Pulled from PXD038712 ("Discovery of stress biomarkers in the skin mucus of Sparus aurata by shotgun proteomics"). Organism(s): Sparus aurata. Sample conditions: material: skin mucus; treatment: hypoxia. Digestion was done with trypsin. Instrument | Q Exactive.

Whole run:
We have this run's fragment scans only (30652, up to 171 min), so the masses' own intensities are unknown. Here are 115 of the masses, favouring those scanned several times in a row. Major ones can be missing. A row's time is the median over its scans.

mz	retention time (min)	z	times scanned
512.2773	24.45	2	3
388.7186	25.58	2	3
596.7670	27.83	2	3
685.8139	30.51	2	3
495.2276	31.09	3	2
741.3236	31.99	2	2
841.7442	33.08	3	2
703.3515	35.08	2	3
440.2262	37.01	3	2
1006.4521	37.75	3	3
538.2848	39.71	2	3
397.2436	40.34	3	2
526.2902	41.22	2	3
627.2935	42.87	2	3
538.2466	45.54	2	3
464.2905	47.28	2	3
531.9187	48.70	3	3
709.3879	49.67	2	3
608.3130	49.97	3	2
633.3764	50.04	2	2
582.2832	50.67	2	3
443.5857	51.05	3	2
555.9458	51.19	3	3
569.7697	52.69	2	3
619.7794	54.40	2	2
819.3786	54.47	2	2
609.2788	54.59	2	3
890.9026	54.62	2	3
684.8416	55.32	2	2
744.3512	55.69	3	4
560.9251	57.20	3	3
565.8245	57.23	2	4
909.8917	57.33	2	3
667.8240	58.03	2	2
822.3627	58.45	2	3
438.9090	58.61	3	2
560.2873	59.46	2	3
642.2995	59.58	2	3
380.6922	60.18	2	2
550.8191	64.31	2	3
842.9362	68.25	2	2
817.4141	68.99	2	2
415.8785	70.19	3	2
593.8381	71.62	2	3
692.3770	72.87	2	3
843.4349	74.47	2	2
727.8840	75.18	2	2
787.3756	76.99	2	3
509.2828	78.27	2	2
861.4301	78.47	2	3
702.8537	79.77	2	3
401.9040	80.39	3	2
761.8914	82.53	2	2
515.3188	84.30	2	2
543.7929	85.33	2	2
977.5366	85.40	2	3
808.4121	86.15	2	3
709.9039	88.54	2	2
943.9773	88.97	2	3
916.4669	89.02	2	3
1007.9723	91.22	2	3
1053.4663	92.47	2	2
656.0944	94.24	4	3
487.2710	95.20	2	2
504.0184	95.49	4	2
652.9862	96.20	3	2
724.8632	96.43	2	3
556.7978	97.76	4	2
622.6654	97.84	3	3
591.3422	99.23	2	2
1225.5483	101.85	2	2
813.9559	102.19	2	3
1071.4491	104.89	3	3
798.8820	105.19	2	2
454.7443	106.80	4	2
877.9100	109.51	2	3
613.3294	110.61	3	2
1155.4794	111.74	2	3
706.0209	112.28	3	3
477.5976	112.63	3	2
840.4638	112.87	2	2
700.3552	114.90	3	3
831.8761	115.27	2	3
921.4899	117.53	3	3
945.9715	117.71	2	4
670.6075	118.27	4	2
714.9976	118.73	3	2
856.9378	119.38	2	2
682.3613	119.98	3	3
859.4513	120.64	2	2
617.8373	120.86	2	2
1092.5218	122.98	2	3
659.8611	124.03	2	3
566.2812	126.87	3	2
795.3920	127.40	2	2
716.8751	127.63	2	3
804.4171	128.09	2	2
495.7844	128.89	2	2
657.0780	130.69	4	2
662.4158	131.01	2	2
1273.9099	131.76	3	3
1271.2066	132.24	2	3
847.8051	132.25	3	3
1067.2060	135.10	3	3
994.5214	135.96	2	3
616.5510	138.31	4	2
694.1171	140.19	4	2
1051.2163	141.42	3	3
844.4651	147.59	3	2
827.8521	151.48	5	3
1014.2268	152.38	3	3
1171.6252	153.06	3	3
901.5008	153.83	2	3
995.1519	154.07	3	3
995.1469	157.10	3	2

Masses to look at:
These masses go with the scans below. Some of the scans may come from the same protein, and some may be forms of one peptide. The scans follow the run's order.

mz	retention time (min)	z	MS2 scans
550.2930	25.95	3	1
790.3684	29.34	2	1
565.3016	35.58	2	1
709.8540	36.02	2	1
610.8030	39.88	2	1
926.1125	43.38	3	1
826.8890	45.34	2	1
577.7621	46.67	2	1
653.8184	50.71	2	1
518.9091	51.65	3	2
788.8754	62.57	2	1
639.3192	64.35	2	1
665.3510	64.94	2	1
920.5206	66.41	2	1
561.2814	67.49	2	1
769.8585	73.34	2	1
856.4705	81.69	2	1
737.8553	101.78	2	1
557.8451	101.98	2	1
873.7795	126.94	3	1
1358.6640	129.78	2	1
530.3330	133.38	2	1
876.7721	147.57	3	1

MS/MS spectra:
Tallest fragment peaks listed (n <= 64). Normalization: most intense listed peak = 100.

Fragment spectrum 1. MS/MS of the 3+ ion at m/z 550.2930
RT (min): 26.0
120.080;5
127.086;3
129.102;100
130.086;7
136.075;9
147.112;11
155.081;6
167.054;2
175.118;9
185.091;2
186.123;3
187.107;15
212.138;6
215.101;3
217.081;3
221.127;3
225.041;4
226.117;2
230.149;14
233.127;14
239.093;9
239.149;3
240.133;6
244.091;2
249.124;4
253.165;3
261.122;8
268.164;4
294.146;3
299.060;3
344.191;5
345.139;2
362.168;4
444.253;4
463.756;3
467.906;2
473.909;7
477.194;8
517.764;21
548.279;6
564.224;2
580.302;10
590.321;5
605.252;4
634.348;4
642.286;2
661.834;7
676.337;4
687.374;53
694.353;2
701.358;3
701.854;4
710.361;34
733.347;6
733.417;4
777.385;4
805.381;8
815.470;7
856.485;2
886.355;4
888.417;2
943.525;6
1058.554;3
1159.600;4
Suggested sequence: TKPYTDQKPGTSGLR
Probability: 0.99
From: Phosphoglucomutase 1 (efcab7, A0A671W698)
Peak annotations:
175.118	y_1 +R
590.321	y_6
687.374	y_7 +P
344.191	y_7++
815.470	y_8 +K
943.525	y_9 +Q
1058.554	y_10 +D
1159.600	y_11 +T
580.302	y_11++
661.834	y_12++ +Y
710.361	y_13++ +P
473.909	y_13+++
230.149	b_2 +TK
463.756	y_9-NH3++
701.358	y_13-H2O++
701.854	y_13-NH3++
212.138	b_2-H2O
345.139	internal-TDQ
362.168	internal-PYT
477.194	internal-PYTD
605.252	internal-PYTDQ
733.347	internal-PYTDQK
136.075	immonium Y

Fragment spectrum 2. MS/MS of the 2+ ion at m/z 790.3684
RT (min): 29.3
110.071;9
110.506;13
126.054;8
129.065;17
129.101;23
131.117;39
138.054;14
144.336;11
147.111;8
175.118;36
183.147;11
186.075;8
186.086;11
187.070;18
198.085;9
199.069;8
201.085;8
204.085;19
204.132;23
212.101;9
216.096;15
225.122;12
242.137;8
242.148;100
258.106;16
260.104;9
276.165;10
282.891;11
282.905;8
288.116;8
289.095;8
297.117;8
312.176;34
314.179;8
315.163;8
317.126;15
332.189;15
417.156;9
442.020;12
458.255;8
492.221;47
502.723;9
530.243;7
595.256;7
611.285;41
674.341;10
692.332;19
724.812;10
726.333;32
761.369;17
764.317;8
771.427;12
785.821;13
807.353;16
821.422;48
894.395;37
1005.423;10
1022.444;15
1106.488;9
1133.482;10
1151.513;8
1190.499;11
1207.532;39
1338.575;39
Suggested sequence: IQMGQQSDTVC(+57.02)QGK
Probability: 0.90
From: Apple domain-containing protein (LOC115578350, A0A671U0U1)
Peak annotations:
147.111	y_1 +K
204.132	y_2 +G
332.189	y_3 +Q
492.221	y_4 +C(+57.02)
692.332	y_6 +TV
807.353	y_7 +D
894.395	y_8 +S
1022.444	y_9 +Q
1207.532	y_11 +GQ
1338.575	y_12 +M
242.148	b_2 +IQ
129.101	y_1-H2O
314.179	y_3-H2O
315.163	y_3-NH3
1005.423	y_9-NH3
502.723	y_9-H2O++
1133.482	y_10-NH3
1190.499	y_11-NH3
595.256	y_11-H2O++
724.812	y_13-H2O++
225.122	b_2-NH3
186.086	internal-GQ
198.085	internal-QS-H2O
216.096	internal-QS
260.104	internal-QM
289.095	internal-C(+57.02)Q
317.126	internal-QMG

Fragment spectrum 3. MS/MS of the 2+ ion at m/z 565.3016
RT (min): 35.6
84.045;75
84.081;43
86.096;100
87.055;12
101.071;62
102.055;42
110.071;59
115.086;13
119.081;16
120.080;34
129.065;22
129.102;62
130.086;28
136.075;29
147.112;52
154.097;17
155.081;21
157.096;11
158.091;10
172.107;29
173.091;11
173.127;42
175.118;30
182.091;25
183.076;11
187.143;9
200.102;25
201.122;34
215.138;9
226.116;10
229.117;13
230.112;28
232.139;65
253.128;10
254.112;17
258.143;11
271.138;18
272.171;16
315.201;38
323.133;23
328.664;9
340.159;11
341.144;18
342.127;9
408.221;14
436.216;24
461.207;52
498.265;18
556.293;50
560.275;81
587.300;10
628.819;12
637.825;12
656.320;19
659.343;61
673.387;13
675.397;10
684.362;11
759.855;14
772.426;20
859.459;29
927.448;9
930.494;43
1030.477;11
Suggested sequence: QAASLVVGGDGR
Probability: 0.99
From: Phosphoglucomutase 1 (efcab7, A0A671W698)
Peak annotations:
175.118	y_1 +R
232.139	y_2 +G
461.207	y_5 +GGD
560.275	y_6 +V
659.343	y_7 +V
772.426	y_8 +L
859.459	y_9 +S
930.494	y_10 +A
200.102	b_2 +QA
271.138	b_3 +A
158.091	y_1-NH3
182.091	b_2-H2O
183.076	b_2-NH3
253.128	b_3-H2O
254.112	b_3-NH3
340.159	b_4-H2O
341.144	b_4-NH3
101.071	a_1
172.107	a_2
556.293	precursor-H2O++
129.102	internal-VG-CO
157.096	internal-VG
173.127	internal-SL-CO
201.122	internal-SL
230.112	internal-AAS
84.045	immonium Q-NH3
86.096	immonium L/I

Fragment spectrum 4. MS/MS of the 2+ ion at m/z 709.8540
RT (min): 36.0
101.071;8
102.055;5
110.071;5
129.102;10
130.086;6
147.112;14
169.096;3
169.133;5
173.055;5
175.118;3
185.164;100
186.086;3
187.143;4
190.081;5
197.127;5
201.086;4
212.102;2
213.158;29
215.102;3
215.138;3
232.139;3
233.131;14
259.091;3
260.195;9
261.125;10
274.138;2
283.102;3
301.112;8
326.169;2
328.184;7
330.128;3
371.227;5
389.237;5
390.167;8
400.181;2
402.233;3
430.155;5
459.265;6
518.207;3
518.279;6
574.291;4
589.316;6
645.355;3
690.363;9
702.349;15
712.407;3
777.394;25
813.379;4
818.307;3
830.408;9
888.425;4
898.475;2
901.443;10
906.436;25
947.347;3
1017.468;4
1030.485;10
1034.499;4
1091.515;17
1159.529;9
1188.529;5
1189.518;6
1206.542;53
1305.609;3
Suggested sequence: LVDGQESTAEEIK
Probability: 0.99
From: Medium-chain acyl-CoA ligase ACSF2, mitochondrial (ACSF2, A0A671YHJ5)
Peak annotations:
147.112	y_1 +K
260.195	y_2 +I
389.237	y_3 +E
518.279	y_4 +E
589.316	y_5 +A
690.363	y_6 +T
777.394	y_7 +S
906.436	y_8 +E
1034.499	y_9 +Q
1091.515	y_10 +G
1206.542	y_11 +D
1305.609	y_12 +V
213.158	b_2 +LV
328.184	b_3 +D
129.102	y_1-H2O
130.086	y_1-NH3
371.227	y_3-H2O
888.425	y_8-H2O
1017.468	y_9-NH3
1188.529	y_11-H2O
1189.518	y_11-NH3
185.164	a_2
173.055	internal-DG
186.086	internal-GQ
201.086	internal-AE
215.102	internal-VD
259.091	internal-EE
301.112	internal-DGQ
330.128	internal-AEE
400.181	internal-VDGQ
430.155	internal-DGQE
101.071	immonium Q
102.055	immonium E
Apparently also in the isolation window: M(+15.99)LEEAQGADVQGR (2+, m/z 710.33): y_1 175.118, y_2 232.139, b_2 261.125, b_3 390.167, y_4 459.265, y_5 574.291, y_7 702.349, y_8 830.408, y_9 901.443, y_10 1030.485, y_11 1159.529

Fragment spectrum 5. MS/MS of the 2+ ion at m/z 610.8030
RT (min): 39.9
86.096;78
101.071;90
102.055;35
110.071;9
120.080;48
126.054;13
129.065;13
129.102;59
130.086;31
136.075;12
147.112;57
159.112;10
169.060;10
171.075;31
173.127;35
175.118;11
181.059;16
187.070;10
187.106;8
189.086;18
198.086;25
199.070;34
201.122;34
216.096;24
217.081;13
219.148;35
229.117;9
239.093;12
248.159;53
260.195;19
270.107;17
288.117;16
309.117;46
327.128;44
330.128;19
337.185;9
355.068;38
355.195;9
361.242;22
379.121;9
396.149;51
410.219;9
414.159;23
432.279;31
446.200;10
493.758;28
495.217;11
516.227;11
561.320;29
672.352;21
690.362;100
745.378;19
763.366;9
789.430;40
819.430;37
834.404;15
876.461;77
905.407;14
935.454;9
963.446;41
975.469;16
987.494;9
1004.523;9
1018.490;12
Suggested sequence: ESQSVEEALTK
Probability: 0.99
From: GMP synthase [glutamine-hydrolyzing] (GMPS, A0A671YAN0)
Peak annotations:
147.112	y_1 +K
248.159	y_2 +T
361.242	y_3 +L
432.279	y_4 +A
561.320	y_5 +E
690.362	y_6 +E
789.430	y_7 +V
876.461	y_8 +S
1004.523	y_9 +Q
217.081	b_2 +ES
129.102	y_1-H2O
130.086	y_1-NH3
672.352	y_6-H2O
987.494	y_9-NH3
493.758	y_9-H2O++
199.070	b_2-H2O
327.128	b_3-H2O
414.159	b_4-H2O
102.055	a_1
189.086	a_2
159.112	internal-SV-CO
187.106	internal-SV
198.086	internal-SQ-H2O
201.122	internal-VE-CO
216.096	internal-SQ
229.117	internal-VE
330.128	internal-EEA
86.096	immonium L/I
101.071	immonium Q

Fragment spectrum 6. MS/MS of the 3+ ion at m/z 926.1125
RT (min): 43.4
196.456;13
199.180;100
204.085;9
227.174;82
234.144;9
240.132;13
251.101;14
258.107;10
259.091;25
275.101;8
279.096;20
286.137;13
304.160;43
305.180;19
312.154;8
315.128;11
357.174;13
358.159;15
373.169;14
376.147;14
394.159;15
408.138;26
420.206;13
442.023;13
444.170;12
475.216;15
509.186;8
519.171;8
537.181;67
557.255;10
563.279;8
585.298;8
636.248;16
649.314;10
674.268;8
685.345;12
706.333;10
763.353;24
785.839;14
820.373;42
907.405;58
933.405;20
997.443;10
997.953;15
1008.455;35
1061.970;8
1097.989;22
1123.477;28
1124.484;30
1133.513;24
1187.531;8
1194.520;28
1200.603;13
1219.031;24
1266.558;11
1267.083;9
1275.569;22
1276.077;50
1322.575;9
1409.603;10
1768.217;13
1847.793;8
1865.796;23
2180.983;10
Suggested sequence: IIIGDAAEKPGSSQSGAADTSGGGSAADASK
Probability: 0.99
From: Splicing factor 45 (RBM17, A0A671XK05)
Peak annotations:
234.144	y_2 +SK
305.180	y_3 +A
420.206	y_4 +D
649.314	y_7 +SAA
706.333	y_8 +G
763.353	y_9 +G
820.373	y_10 +G
907.405	y_11 +S
1008.455	y_12 +T
1123.477	y_13 +D
1194.520	y_14 +A
1322.575	y_16 +GA
1409.603	y_17 +S
1865.796	y_22
933.405	y_22++
997.443	y_23++ +K
1061.970	y_24++ +E
1219.031	y_28++
1275.569	y_29++ +I
227.174	b_2 +II
1847.793	y_22-H2O
1124.484	y_26-NH3++
1266.558	y_29-H2O++
199.180	a_2
258.107	internal-DAA
286.137	internal-IGD
315.128	internal-GDAA
357.174	internal-IGDA
997.953	y_23++ iso1
1276.077	y_29++ iso1

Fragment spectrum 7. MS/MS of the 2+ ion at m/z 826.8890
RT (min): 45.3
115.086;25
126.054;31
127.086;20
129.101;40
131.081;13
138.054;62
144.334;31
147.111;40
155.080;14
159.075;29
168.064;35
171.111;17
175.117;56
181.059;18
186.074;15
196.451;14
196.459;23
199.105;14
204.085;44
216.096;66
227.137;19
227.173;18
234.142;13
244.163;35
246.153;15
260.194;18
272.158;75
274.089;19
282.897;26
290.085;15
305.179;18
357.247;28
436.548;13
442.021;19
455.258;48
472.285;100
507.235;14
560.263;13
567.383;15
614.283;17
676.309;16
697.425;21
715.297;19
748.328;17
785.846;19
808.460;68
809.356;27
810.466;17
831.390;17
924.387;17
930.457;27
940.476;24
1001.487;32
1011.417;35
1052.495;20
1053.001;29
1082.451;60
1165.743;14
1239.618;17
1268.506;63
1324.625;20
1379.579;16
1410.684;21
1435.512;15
Suggested sequence: TGLLGEASDSTNSDSAK
Probability: 0.90
From: Rho GTPase activating protein 23 (ARHGAP23, A0A671W241)
Peak annotations:
147.111	y_1 +K
305.179	y_3 +SA
507.235	y_5 +SD
809.356	y_8 +STN
924.387	y_9 +D
1011.417	y_10 +S
1082.451	y_11 +A
1268.506	y_13 +GE
159.075	b_2 +TG
272.158	b_3 +L
129.101	y_1-H2O
131.081	a_2
244.163	a_3

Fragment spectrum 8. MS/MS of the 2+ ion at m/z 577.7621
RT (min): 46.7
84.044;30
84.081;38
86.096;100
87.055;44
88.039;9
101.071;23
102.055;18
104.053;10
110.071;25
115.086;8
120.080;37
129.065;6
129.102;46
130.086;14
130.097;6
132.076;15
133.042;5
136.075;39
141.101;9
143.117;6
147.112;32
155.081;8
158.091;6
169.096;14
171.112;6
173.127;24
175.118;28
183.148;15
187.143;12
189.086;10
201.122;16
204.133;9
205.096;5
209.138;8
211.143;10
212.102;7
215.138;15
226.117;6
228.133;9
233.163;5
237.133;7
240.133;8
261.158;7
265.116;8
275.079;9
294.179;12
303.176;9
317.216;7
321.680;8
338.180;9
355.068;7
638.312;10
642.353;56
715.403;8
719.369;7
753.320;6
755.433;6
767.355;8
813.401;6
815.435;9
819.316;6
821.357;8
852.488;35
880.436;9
Suggested sequence: NC(+57.02)LEGATDFK
Probability: 0.99
From: Neutral sphingomyelinase activation associated factor (NSMAF, A0A671UKN2)
Peak annotations:
147.112	y_1 +K
294.179	y_2 +F
638.312	y_6
767.355	y_7 +E
880.436	y_8 +L
275.079	b_2 +NC(+57.02)
129.102	y_1-H2O
130.086	y_1-NH3
87.055	a_1
84.044	immonium E-H2O
84.081	immonium K-NH3
86.096	immonium L/I
88.039	immonium D
102.055	immonium E
120.080	immonium F
133.042	immonium C(cam)

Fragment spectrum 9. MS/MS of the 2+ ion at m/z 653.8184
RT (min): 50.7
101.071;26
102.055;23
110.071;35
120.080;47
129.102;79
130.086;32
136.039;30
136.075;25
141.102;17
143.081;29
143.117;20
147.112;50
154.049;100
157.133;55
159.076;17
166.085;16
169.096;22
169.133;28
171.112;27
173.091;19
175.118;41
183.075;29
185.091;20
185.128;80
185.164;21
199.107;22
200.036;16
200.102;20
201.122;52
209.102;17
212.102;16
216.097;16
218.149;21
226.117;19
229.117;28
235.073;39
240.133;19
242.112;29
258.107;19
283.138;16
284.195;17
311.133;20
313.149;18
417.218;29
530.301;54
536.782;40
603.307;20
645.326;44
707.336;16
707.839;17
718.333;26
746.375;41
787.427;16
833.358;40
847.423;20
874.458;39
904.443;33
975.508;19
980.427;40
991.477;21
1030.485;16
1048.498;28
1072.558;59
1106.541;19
Suggested sequence: SM(+15.99)PTSGALDNVAK
Probability: 0.99
From: Phosphoglucomutase 1 (efcab7, A0A671W698)
Peak annotations:
147.112	y_1 +K
218.149	y_2 +A
787.427	y_8
874.458	y_9 +S
975.508	y_10 +T
1072.558	y_11 +P
536.782	y_11++
235.073	b_2 +SM(+15.99)
129.102	y_1-H2O
130.086	y_1-NH3
201.122	y_2-NH3

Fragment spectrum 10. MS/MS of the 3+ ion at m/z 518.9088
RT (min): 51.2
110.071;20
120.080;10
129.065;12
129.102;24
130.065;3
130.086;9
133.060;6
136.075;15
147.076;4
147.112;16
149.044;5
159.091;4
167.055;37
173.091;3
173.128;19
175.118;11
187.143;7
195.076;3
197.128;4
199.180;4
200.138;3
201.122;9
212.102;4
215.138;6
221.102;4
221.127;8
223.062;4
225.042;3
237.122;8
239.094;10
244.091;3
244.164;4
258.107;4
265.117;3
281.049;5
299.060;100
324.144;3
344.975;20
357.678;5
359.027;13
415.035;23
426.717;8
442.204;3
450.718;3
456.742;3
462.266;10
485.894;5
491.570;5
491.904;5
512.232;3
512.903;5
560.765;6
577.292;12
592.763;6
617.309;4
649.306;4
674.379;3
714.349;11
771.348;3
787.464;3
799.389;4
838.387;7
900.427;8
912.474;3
Suggested sequence: EQIM(+15.99)HWHDSLSR
Probability: 0.99
From: Serpin peptidase inhibitor, clade A (alpha-1 antiproteinase, antitrypsin), member 1 (SERPINA4, A0A671VHN9)
Peak annotations:
175.118	y_1 +R
462.266	y_4 +SLS
577.292	y_5 +D
714.349	y_6 +H
357.678	y_6++
900.427	y_7 +W
450.718	y_7++
592.763	y_9++ +M(+15.99)H
649.306	y_10++ +I
258.107	b_2 +EQ
442.204	y_7-NH3++
560.765	y_9-CH4SO++
617.309	y_10-CH4SO++
512.903	precursor-H2O+++
110.071	immonium H
159.091	immonium W

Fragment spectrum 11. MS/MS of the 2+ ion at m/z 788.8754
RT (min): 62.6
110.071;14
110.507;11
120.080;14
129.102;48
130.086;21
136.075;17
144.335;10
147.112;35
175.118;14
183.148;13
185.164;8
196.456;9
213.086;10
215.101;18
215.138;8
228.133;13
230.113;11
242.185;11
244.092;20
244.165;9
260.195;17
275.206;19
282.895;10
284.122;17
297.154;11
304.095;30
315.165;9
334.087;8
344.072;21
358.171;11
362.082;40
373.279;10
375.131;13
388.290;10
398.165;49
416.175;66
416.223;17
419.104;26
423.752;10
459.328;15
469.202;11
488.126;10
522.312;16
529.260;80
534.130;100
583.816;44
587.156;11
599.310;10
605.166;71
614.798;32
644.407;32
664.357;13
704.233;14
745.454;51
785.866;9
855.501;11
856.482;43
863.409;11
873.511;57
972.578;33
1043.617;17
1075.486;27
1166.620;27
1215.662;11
Suggested sequence: C(+39.99)SMGDAVQTGQALKK
Probability: 0.65
From: Mannose-6-phosphate isomerase (MPI, A0A671X7M3), if the peptide is right
Peak annotations:
147.112	y_1 +K
275.206	y_2 +K
388.290	y_3 +L
459.328	y_4 +A
644.407	y_6 +GQ
745.454	y_7 +T
873.511	y_8 +Q
972.578	y_9 +V
1043.617	y_10 +A
522.312	y_10++
1215.662	y_12 +GD
362.082	b_3 +C(+39.99)SM
419.104	b_4 +G
534.130	b_5 +D
605.166	b_6 +A
704.233	b_7 +V
129.102	y_1-H2O
130.086	y_1-NH3
855.501	y_8-H2O
856.482	y_8-NH3
344.072	b_3-H2O
587.156	b_6-H2O
334.087	a_3
228.133	internal-VQ
230.113	internal-QT
242.185	internal-LK
244.092	internal-GDA
304.095	internal-MGD
358.171	internal-TGQA
375.131	internal-MGDA

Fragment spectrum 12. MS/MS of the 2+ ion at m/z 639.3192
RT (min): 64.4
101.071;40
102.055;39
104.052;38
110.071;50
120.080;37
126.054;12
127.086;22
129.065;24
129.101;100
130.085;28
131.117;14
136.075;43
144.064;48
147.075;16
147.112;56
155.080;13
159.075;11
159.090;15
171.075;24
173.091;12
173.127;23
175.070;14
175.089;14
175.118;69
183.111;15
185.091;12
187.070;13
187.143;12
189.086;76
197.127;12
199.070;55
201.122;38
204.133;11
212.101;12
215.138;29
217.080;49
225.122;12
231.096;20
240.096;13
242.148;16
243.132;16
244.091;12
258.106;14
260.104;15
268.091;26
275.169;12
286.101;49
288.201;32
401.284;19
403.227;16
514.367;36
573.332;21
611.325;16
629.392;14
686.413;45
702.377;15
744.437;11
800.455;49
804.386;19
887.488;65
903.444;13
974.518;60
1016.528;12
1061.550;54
Suggested sequence: DTSSSNGDLLLR
Probability: 0.99
From: Mannose-6-phosphate isomerase (MPI, A0A671X7M3)
Peak annotations:
175.118	y_1 +R
288.201	y_2 +L
401.284	y_3 +L
514.367	y_4 +L
629.392	y_5 +D
686.413	y_6 +G
800.455	y_7 +N
887.488	y_8 +S
974.518	y_9 +S
1061.550	y_10 +S
217.080	b_2 +DT
199.070	b_2-H2O
286.101	b_3-H2O
189.086	a_2

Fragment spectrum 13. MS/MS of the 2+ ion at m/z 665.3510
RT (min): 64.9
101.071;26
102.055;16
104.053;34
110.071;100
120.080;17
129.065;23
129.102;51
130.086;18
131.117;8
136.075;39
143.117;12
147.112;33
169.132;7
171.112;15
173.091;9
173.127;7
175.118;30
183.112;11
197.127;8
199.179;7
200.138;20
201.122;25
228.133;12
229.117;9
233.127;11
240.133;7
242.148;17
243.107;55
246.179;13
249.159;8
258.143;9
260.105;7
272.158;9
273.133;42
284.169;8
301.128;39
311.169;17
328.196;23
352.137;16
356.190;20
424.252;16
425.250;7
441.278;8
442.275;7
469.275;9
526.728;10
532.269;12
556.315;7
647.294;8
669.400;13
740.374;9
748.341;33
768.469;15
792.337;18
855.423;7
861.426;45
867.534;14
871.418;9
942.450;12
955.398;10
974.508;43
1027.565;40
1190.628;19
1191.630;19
Suggested sequence: GANILLTDNGDVK
Probability: 0.99
From: Mitogen-activated protein kinase kinase kinase kinase (MAP4K5, A0A671X3R1)
Peak annotations:
147.112	y_1 +K
246.179	y_2 +V
532.269	y_5 +NGD
647.294	y_6 +D
748.341	y_7 +T
861.426	y_8 +L
974.508	y_9 +L
129.065	b_2 +GA
243.107	b_3 +N
356.190	b_4 +I
469.275	b_5 +L
129.102	y_1-H2O
130.086	y_1-NH3
101.071	a_2
328.196	a_4
441.278	a_5

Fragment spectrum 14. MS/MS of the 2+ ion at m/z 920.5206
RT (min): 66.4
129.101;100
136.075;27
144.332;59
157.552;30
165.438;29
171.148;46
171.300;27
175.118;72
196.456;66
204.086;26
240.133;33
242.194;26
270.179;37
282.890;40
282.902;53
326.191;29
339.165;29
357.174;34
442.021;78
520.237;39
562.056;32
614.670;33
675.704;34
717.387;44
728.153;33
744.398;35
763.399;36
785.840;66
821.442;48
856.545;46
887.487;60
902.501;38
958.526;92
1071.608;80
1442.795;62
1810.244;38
Suggested sequence: VVAQSGNIIAGIANEQKK
Probability: 0.90
From: GMP synthase [glutamine-hydrolyzing] (GMPS, A0A671YAN0)
Peak annotations:
717.387	y_6
887.487	y_8 +GI
958.526	y_9 +A
1071.608	y_10 +I
1442.795	y_14
821.442	y_16++ +AQ
270.179	b_3 +VVA
129.101	y_1-H2O
171.148	a_2

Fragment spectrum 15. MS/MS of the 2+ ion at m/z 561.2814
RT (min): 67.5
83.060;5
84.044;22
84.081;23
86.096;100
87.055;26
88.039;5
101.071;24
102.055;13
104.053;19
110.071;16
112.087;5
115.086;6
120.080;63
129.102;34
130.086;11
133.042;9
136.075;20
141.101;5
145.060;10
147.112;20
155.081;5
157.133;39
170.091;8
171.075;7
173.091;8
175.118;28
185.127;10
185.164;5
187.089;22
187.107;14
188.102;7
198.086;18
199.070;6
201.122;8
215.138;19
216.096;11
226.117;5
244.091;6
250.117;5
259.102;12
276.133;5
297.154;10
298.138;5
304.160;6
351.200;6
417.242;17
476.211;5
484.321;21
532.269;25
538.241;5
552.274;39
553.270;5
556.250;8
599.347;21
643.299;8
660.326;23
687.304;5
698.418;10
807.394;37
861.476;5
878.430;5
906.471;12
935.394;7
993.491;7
Suggested sequence: QSVFQDIER
Probability: 0.99
From: Crystallin, lambda 1 (CRYL1, A0A671UE50)
Peak annotations:
175.118	y_1 +R
304.160	y_2 +E
417.242	y_3 +I
532.269	y_4 +D
660.326	y_5 +Q
807.394	y_6 +F
906.471	y_7 +V
993.491	y_8 +S
216.096	b_2 +QS
643.299	y_5-NH3
198.086	b_2-H2O
199.070	b_2-NH3
297.154	b_3-H2O
298.138	b_3-NH3
687.304	b_6-H2O
101.071	a_1
188.102	a_2
552.274	precursor-H2O++
187.107	internal-SV
244.091	internal-QD
276.133	internal-FQ
84.044	immonium E-H2O
86.096	immonium L/I
88.039	immonium D
102.055	immonium E
112.087	immonium R-NH3
120.080	immonium F

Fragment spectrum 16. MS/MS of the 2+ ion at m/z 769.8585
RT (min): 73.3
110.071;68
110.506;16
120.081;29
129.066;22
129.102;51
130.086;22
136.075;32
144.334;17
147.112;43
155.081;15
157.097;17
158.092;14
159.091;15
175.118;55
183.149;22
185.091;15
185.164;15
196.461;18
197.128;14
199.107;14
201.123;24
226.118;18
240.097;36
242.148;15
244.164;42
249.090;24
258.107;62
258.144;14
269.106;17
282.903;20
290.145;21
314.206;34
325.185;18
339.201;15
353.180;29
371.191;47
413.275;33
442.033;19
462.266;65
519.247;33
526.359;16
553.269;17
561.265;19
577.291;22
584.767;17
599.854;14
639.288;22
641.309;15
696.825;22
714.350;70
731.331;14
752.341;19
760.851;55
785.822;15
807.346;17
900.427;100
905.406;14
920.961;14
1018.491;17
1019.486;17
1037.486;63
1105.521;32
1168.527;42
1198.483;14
Against scan 10, the neutral mass is about 16.00 Da lighter. The peaks in common include scan 10's b_2, y_1, y_4, y_5, y_6 and y_7. Shifted by that mass, divided by the ion's charge: scan 10's y_9++ to 584.767, y_10++ to 641.309.
Suggested sequence: EQIMHWHDSLSR
Probability: 0.99
From: Serpin peptidase inhibitor, clade A (alpha-1 antiproteinase, antitrypsin), member 1 (SERPINA4, A0A671VHN9)
Peak annotations:
175.118	y_1 +R
462.266	y_4 +SLS
577.291	y_5 +D
714.350	y_6 +H
900.427	y_7 +W
1037.486	y_8 +H
519.247	y_8++
1168.527	y_9 +M
584.767	y_9++
641.309	y_10++ +I
258.107	b_2 +EQ
371.191	b_3 +I
639.288	b_5 +MH
158.092	y_1-NH3
696.825	y_11-NH3++
240.097	b_2-H2O
353.180	b_3-H2O
760.851	precursor-H2O++
201.123	internal-SL
242.148	internal-QI
269.106	internal-MH
110.071	immonium H
159.091	immonium W

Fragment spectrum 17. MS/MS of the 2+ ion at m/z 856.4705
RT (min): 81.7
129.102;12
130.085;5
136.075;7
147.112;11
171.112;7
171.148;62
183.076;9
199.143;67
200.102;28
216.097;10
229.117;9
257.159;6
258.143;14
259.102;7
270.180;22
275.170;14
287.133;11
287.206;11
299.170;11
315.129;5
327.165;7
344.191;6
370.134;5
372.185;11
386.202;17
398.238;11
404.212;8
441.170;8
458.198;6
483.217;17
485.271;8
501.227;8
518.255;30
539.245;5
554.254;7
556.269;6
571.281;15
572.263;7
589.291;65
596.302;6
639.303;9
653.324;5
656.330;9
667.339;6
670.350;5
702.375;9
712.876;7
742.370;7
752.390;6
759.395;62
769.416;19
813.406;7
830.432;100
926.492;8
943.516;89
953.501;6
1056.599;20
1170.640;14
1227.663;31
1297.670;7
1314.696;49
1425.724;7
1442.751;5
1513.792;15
Compared with scan 14, this peptide measures about 128.10 Da lighter. The peaks in common include scan 14's b_3. Shifted by that mass: that scan's y_6 to 589.291 (y_5 here), y_8 to 759.395 (y_7 here), y_9 to 830.432 (y_8 here), y_10 to 943.516 (y_9 here), y_14 to 1314.696 (y_13 here).
Suggested sequence: VVAQSGNIIAGIANEQK
Probability: 0.99
From: GMP synthase [glutamine-hydrolyzing] (GMPS, A0A671YAN0)
Peak annotations:
147.112	y_1 +K
275.170	y_2 +Q
404.212	y_3 +E
518.255	y_4 +N
589.291	y_5 +A
702.375	y_6 +I
759.395	y_7 +G
830.432	y_8 +A
943.516	y_9 +I
1056.599	y_10 +I
1170.640	y_11 +N
1227.663	y_12 +G
1314.696	y_13 +S
1442.751	y_14 +Q
1513.792	y_15 +A
199.143	b_2 +VV
270.180	b_3 +A
398.238	b_4 +Q
485.271	b_5 +S
656.330	b_7 +GN
769.416	b_8 +I
129.102	y_1-H2O
130.085	y_1-NH3
257.159	y_2-H2O
258.143	y_2-NH3
386.202	y_3-H2O
501.227	y_4-NH3
571.281	y_5-H2O
572.263	y_5-NH3
742.370	y_7-NH3
813.406	y_8-NH3
926.492	y_9-NH3
1297.670	y_13-NH3
1425.724	y_14-NH3
712.876	y_14-H2O++
639.303	b_7-NH3
752.390	b_8-NH3
171.148	a_2
171.112	internal-VA
200.102	internal-AQ
216.097	internal-QS
259.102	internal-SGN
287.133	internal-AQS
299.170	internal-VAQ
315.129	internal-ANE
372.185	internal-SGNI

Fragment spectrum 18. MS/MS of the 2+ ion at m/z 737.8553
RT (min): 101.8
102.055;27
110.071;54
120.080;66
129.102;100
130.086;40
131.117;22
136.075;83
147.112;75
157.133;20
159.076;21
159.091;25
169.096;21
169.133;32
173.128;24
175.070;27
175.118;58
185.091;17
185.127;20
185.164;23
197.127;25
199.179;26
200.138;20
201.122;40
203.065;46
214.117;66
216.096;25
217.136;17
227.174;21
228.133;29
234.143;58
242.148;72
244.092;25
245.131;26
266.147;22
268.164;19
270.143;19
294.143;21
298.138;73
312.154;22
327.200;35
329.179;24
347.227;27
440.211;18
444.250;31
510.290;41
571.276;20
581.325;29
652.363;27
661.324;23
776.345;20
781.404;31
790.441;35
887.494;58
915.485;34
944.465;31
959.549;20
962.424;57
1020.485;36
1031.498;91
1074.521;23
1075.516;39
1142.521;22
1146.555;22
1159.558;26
Suggested sequence: DSLQSYEAAYLSK
Probability: 0.99
From: Conserved oligomeric Golgi complex subunit 5 (COG5, A0A671VD51)
Peak annotations:
147.112	y_1 +K
234.143	y_2 +S
347.227	y_3 +L
510.290	y_4 +Y
581.325	y_5 +A
652.363	y_6 +A
781.404	y_7 +E
944.465	y_8 +Y
1031.498	y_9 +S
1159.558	y_10 +Q
203.065	b_2 +DS
129.102	y_1-H2O
130.086	y_1-NH3
1142.521	y_10-NH3
571.276	y_10-H2O++
298.138	b_3-H2O
175.070	a_2
329.179	internal-SLQ
102.055	immonium E
136.075	immonium Y

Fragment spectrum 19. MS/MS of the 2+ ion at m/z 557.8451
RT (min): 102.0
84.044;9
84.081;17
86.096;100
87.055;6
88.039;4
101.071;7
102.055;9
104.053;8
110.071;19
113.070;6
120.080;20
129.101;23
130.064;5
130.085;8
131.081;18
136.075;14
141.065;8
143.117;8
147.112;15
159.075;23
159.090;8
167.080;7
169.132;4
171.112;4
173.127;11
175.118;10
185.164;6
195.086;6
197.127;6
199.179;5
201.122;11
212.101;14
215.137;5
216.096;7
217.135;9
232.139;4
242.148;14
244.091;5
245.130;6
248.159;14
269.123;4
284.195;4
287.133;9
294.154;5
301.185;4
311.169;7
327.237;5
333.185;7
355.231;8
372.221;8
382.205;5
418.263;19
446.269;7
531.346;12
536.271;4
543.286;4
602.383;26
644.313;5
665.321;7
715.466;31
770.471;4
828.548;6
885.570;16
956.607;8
Suggested sequence: ASAGLLALGLTK
Probability: 0.99
From: Medium-chain acyl-CoA ligase ACSF2, mitochondrial (ACSF2, A0A671YHJ5)
Peak annotations:
147.112	y_1 +K
248.159	y_2 +T
418.263	y_4 +GL
531.346	y_5 +L
602.383	y_6 +A
715.466	y_7 +L
828.548	y_8 +L
885.570	y_9 +G
956.607	y_10 +A
159.075	b_2 +AS
287.133	b_4 +AG
129.101	y_1-H2O
130.085	y_1-NH3
141.065	b_2-H2O
212.101	b_3-H2O
269.123	b_4-H2O
382.205	b_5-H2O
131.081	a_2
143.117	internal-GL-CO
171.112	internal-GL
197.127	internal-LT-H2O
215.137	internal-LT
216.096	internal-SAG
242.148	internal-AGL
284.195	internal-GLL
355.231	internal-AGLL
84.081	immonium K-NH3
86.096	immonium L/I

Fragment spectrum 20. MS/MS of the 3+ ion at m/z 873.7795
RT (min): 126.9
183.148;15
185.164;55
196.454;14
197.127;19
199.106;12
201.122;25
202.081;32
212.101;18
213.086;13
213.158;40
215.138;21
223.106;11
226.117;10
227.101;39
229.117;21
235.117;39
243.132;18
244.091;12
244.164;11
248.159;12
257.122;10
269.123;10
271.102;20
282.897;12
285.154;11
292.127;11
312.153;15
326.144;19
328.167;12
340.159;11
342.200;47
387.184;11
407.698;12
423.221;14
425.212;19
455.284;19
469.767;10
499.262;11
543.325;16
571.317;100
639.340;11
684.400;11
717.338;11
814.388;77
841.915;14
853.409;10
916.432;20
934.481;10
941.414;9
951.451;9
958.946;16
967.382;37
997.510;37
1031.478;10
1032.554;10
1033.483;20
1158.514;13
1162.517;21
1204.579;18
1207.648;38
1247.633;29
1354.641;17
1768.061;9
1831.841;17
Suggested sequence: LVELVPHPETAATVMDDTHALMTK
Probability: 0.90
From: Crystallin, lambda 1 (CRYL1, A0A671UE50)
Peak annotations:
248.159	y_2 +TK
1031.478	y_9
1162.517	y_10 +M
717.338	y_13++ +ATV
1831.841	y_17
916.432	y_17++
1033.483	y_19++ +PH
213.158	b_2 +LV
342.200	b_3 +E
455.284	b_4 +L
185.164	a_2

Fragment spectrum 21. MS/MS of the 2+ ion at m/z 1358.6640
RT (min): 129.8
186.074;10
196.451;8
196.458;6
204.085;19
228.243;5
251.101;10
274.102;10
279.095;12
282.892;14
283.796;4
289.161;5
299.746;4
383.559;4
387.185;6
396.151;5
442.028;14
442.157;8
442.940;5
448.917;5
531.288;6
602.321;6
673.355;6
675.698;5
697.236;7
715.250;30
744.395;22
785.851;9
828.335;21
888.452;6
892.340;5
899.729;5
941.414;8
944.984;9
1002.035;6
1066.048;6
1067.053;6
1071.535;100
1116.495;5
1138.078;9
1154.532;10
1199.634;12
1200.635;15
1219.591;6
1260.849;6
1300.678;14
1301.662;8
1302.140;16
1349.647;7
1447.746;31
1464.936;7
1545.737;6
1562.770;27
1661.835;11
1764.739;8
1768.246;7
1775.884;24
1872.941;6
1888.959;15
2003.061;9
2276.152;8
Suggested sequence: DYYSGEILNVDFTKPTEAAAEINR
Probability: 0.99
From: Serpin peptidase inhibitor, clade A (alpha-1 antiproteinase, antitrypsin), member 1 (SERPINA4, A0A671VHN9)
Peak annotations:
289.161	y_2 +NR
531.288	y_4 +EI
602.321	y_5 +A
673.355	y_6 +A
744.395	y_7 +A
1071.535	y_10 +PTE
1199.634	y_11 +K
1300.678	y_12 +T
1447.746	y_13 +F
1562.770	y_14 +D
1661.835	y_15 +V
1775.884	y_16 +N
888.452	y_16++
1888.959	y_17 +L
944.984	y_17++
1066.048	y_19++ +EI
1138.078	y_21++ +SG
1219.591	y_22++ +Y
279.095	b_2 +DY
442.157	b_3 +Y
715.250	b_6 +SGE
828.335	b_7 +I
941.414	b_8 +L
1154.532	b_10 +NV
1545.737	y_14-NH3
697.236	b_6-H2O
251.101	a_2
1349.647	precursor-H2O++
274.102	internal-SGE
387.185	internal-SGEI
1200.635	y_11 iso1

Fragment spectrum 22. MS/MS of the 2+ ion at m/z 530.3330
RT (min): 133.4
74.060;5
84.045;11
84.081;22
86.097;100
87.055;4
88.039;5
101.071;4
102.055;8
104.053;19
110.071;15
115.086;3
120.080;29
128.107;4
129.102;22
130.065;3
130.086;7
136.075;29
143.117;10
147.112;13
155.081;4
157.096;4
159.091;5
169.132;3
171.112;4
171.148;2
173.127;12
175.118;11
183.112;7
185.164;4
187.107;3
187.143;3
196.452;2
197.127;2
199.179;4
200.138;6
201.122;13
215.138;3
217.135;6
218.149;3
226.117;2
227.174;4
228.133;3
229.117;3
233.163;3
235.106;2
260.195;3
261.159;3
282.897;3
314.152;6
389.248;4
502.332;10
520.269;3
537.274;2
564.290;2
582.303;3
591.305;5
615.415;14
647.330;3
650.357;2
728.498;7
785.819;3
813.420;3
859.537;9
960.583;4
Suggested sequence: VTMLLLLTR
Probability: 0.99
From: GCN1 activator of EIF2AK4 (GCN1, A0A671VNW3)
Peak annotations:
175.118	y_1 +R
389.248	y_3 +LT
502.332	y_4 +L
615.415	y_5 +L
728.498	y_6 +L
859.537	y_7 +M
960.583	y_8 +T
201.122	b_2 +VT
183.112	b_2-H2O
314.152	b_3-H2O
173.127	a_2
187.143	internal-LT-CO
197.127	internal-LT-H2O
199.179	internal-LL-CO
215.138	internal-LT
227.174	internal-LL
74.060	immonium T
86.097	immonium L/I
104.053	immonium M

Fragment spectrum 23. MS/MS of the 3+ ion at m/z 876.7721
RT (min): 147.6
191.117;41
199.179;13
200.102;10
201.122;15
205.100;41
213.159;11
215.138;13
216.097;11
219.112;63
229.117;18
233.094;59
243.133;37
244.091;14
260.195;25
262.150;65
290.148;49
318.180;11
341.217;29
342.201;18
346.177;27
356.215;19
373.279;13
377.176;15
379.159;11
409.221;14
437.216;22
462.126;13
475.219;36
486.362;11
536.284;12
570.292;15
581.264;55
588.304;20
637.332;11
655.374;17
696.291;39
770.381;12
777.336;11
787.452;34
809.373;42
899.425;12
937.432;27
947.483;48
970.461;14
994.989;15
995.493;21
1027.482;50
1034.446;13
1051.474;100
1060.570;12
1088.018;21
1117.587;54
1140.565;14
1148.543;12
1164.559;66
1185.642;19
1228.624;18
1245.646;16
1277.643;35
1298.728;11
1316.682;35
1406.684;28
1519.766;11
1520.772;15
Suggested sequence: AFAFVTFADDQVAQGLC(+57.02)GEDLIIK
Probability: 0.99
From: TAR DNA-binding protein 43 (TARDBP, A0A671WC67)
Peak annotations:
260.195	y_2 +IK
373.279	y_3 +I
486.362	y_4 +L
787.452	y_7 +GED
947.483	y_8 +C(+57.02)
1060.570	y_9 +L
1117.587	y_10 +G
1245.646	y_11 +Q
1316.682	y_12 +A
219.112	b_2 +AF
290.148	b_3 +A
437.216	b_4 +F
536.284	b_5 +V
637.332	b_6 +T
970.461	b_9 +FAD
1228.624	y_11-NH3
191.117	a_2
409.221	a_4
318.180	internal-AFV
342.201	internal-DLI
462.126	internal-C(+57.02)GED

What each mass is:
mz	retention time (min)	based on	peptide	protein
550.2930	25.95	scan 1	TKPYTDQKPGTSGLR	efcab7
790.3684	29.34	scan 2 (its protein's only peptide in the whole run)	IQMGQQSDTVC(+57.02)QGK	Apple domain-containing protein (A0A671U0U1) (rests on one peptide)
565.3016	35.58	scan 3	QAASLVVGGDGR	efcab7
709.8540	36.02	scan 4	LVDGQESTAEEIK	ACSF2
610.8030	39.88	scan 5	ESQSVEEALTK	GMPS
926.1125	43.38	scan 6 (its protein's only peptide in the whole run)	IIIGDAAEKPGSSQSGAADTSGGGSAADASK	RBM17 (rests on one peptide)
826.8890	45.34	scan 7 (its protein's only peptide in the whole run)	TGLLGEASDSTNSDSAK	ARHGAP23 (rests on one peptide)
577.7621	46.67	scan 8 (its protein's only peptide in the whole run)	NC(+57.02)LEGATDFK	NSMAF (rests on one peptide)
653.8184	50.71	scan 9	SM(+15.99)PTSGALDNVAK	efcab7
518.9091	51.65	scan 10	EQIM(+15.99)HWHDSLSR	SERPINA4
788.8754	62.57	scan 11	C(+39.99)SMGDAVQTGQALKK (uncertain)	MPI, if the peptide is right
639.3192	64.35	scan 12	DTSSSNGDLLLR	MPI
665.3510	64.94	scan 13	GANILLTDNGDVK	MAP4K5
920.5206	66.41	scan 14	VVAQSGNIIAGIANEQKK	GMPS
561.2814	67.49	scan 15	QSVFQDIER	CRYL1
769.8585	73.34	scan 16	EQIMHWHDSLSR	SERPINA4
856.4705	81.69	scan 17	VVAQSGNIIAGIANEQK	GMPS
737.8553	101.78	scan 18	DSLQSYEAAYLSK	COG5
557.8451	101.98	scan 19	ASAGLLALGLTK	ACSF2
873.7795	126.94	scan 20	LVELVPHPETAATVMDDTHALMTK	CRYL1
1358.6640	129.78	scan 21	DYYSGEILNVDFTKPTEAAAEINR	SERPINA4
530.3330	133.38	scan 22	VTMLLLLTR	GCN1
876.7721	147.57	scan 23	AFAFVTFADDQVAQGLC(+57.02)GEDLIIK	TARDBP

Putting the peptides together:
- Scans 1, 3 and 9: 3 peptides of Phosphoglucomutase 1 (efcab7, A0A671W698). These scans cover residues 69-83, 113-124 and 393-405 of its 621 residues.
- Scans 4 and 19: 2 peptides of Medium-chain acyl-CoA ligase ACSF2, mitochondrial (ACSF2, A0A671YHJ5). These scans cover residues 109-120 and 552-564 of its 613 residues.
- Scans 5, 14 and 17: 3 peptides of GMP synthase [glutamine-hydrolyzing] (GMPS, A0A671YAN0). These scans cover residues 163-180 and 276-286 of its 690 residues.
- Scans 10, 16 and 21: 2 peptides of Serpin peptidase inhibitor, clade A (alpha-1 antiproteinase, antitrypsin), member 1 (SERPINA4, A0A671VHN9). These scans cover residues 182-205 and 316-327 of its 440 residues.
- Scans 15 and 20: 2 peptides of Crystallin, lambda 1 (CRYL1, A0A671UE50). These scans cover residues 103-111 and 155-178 of its 317 residues.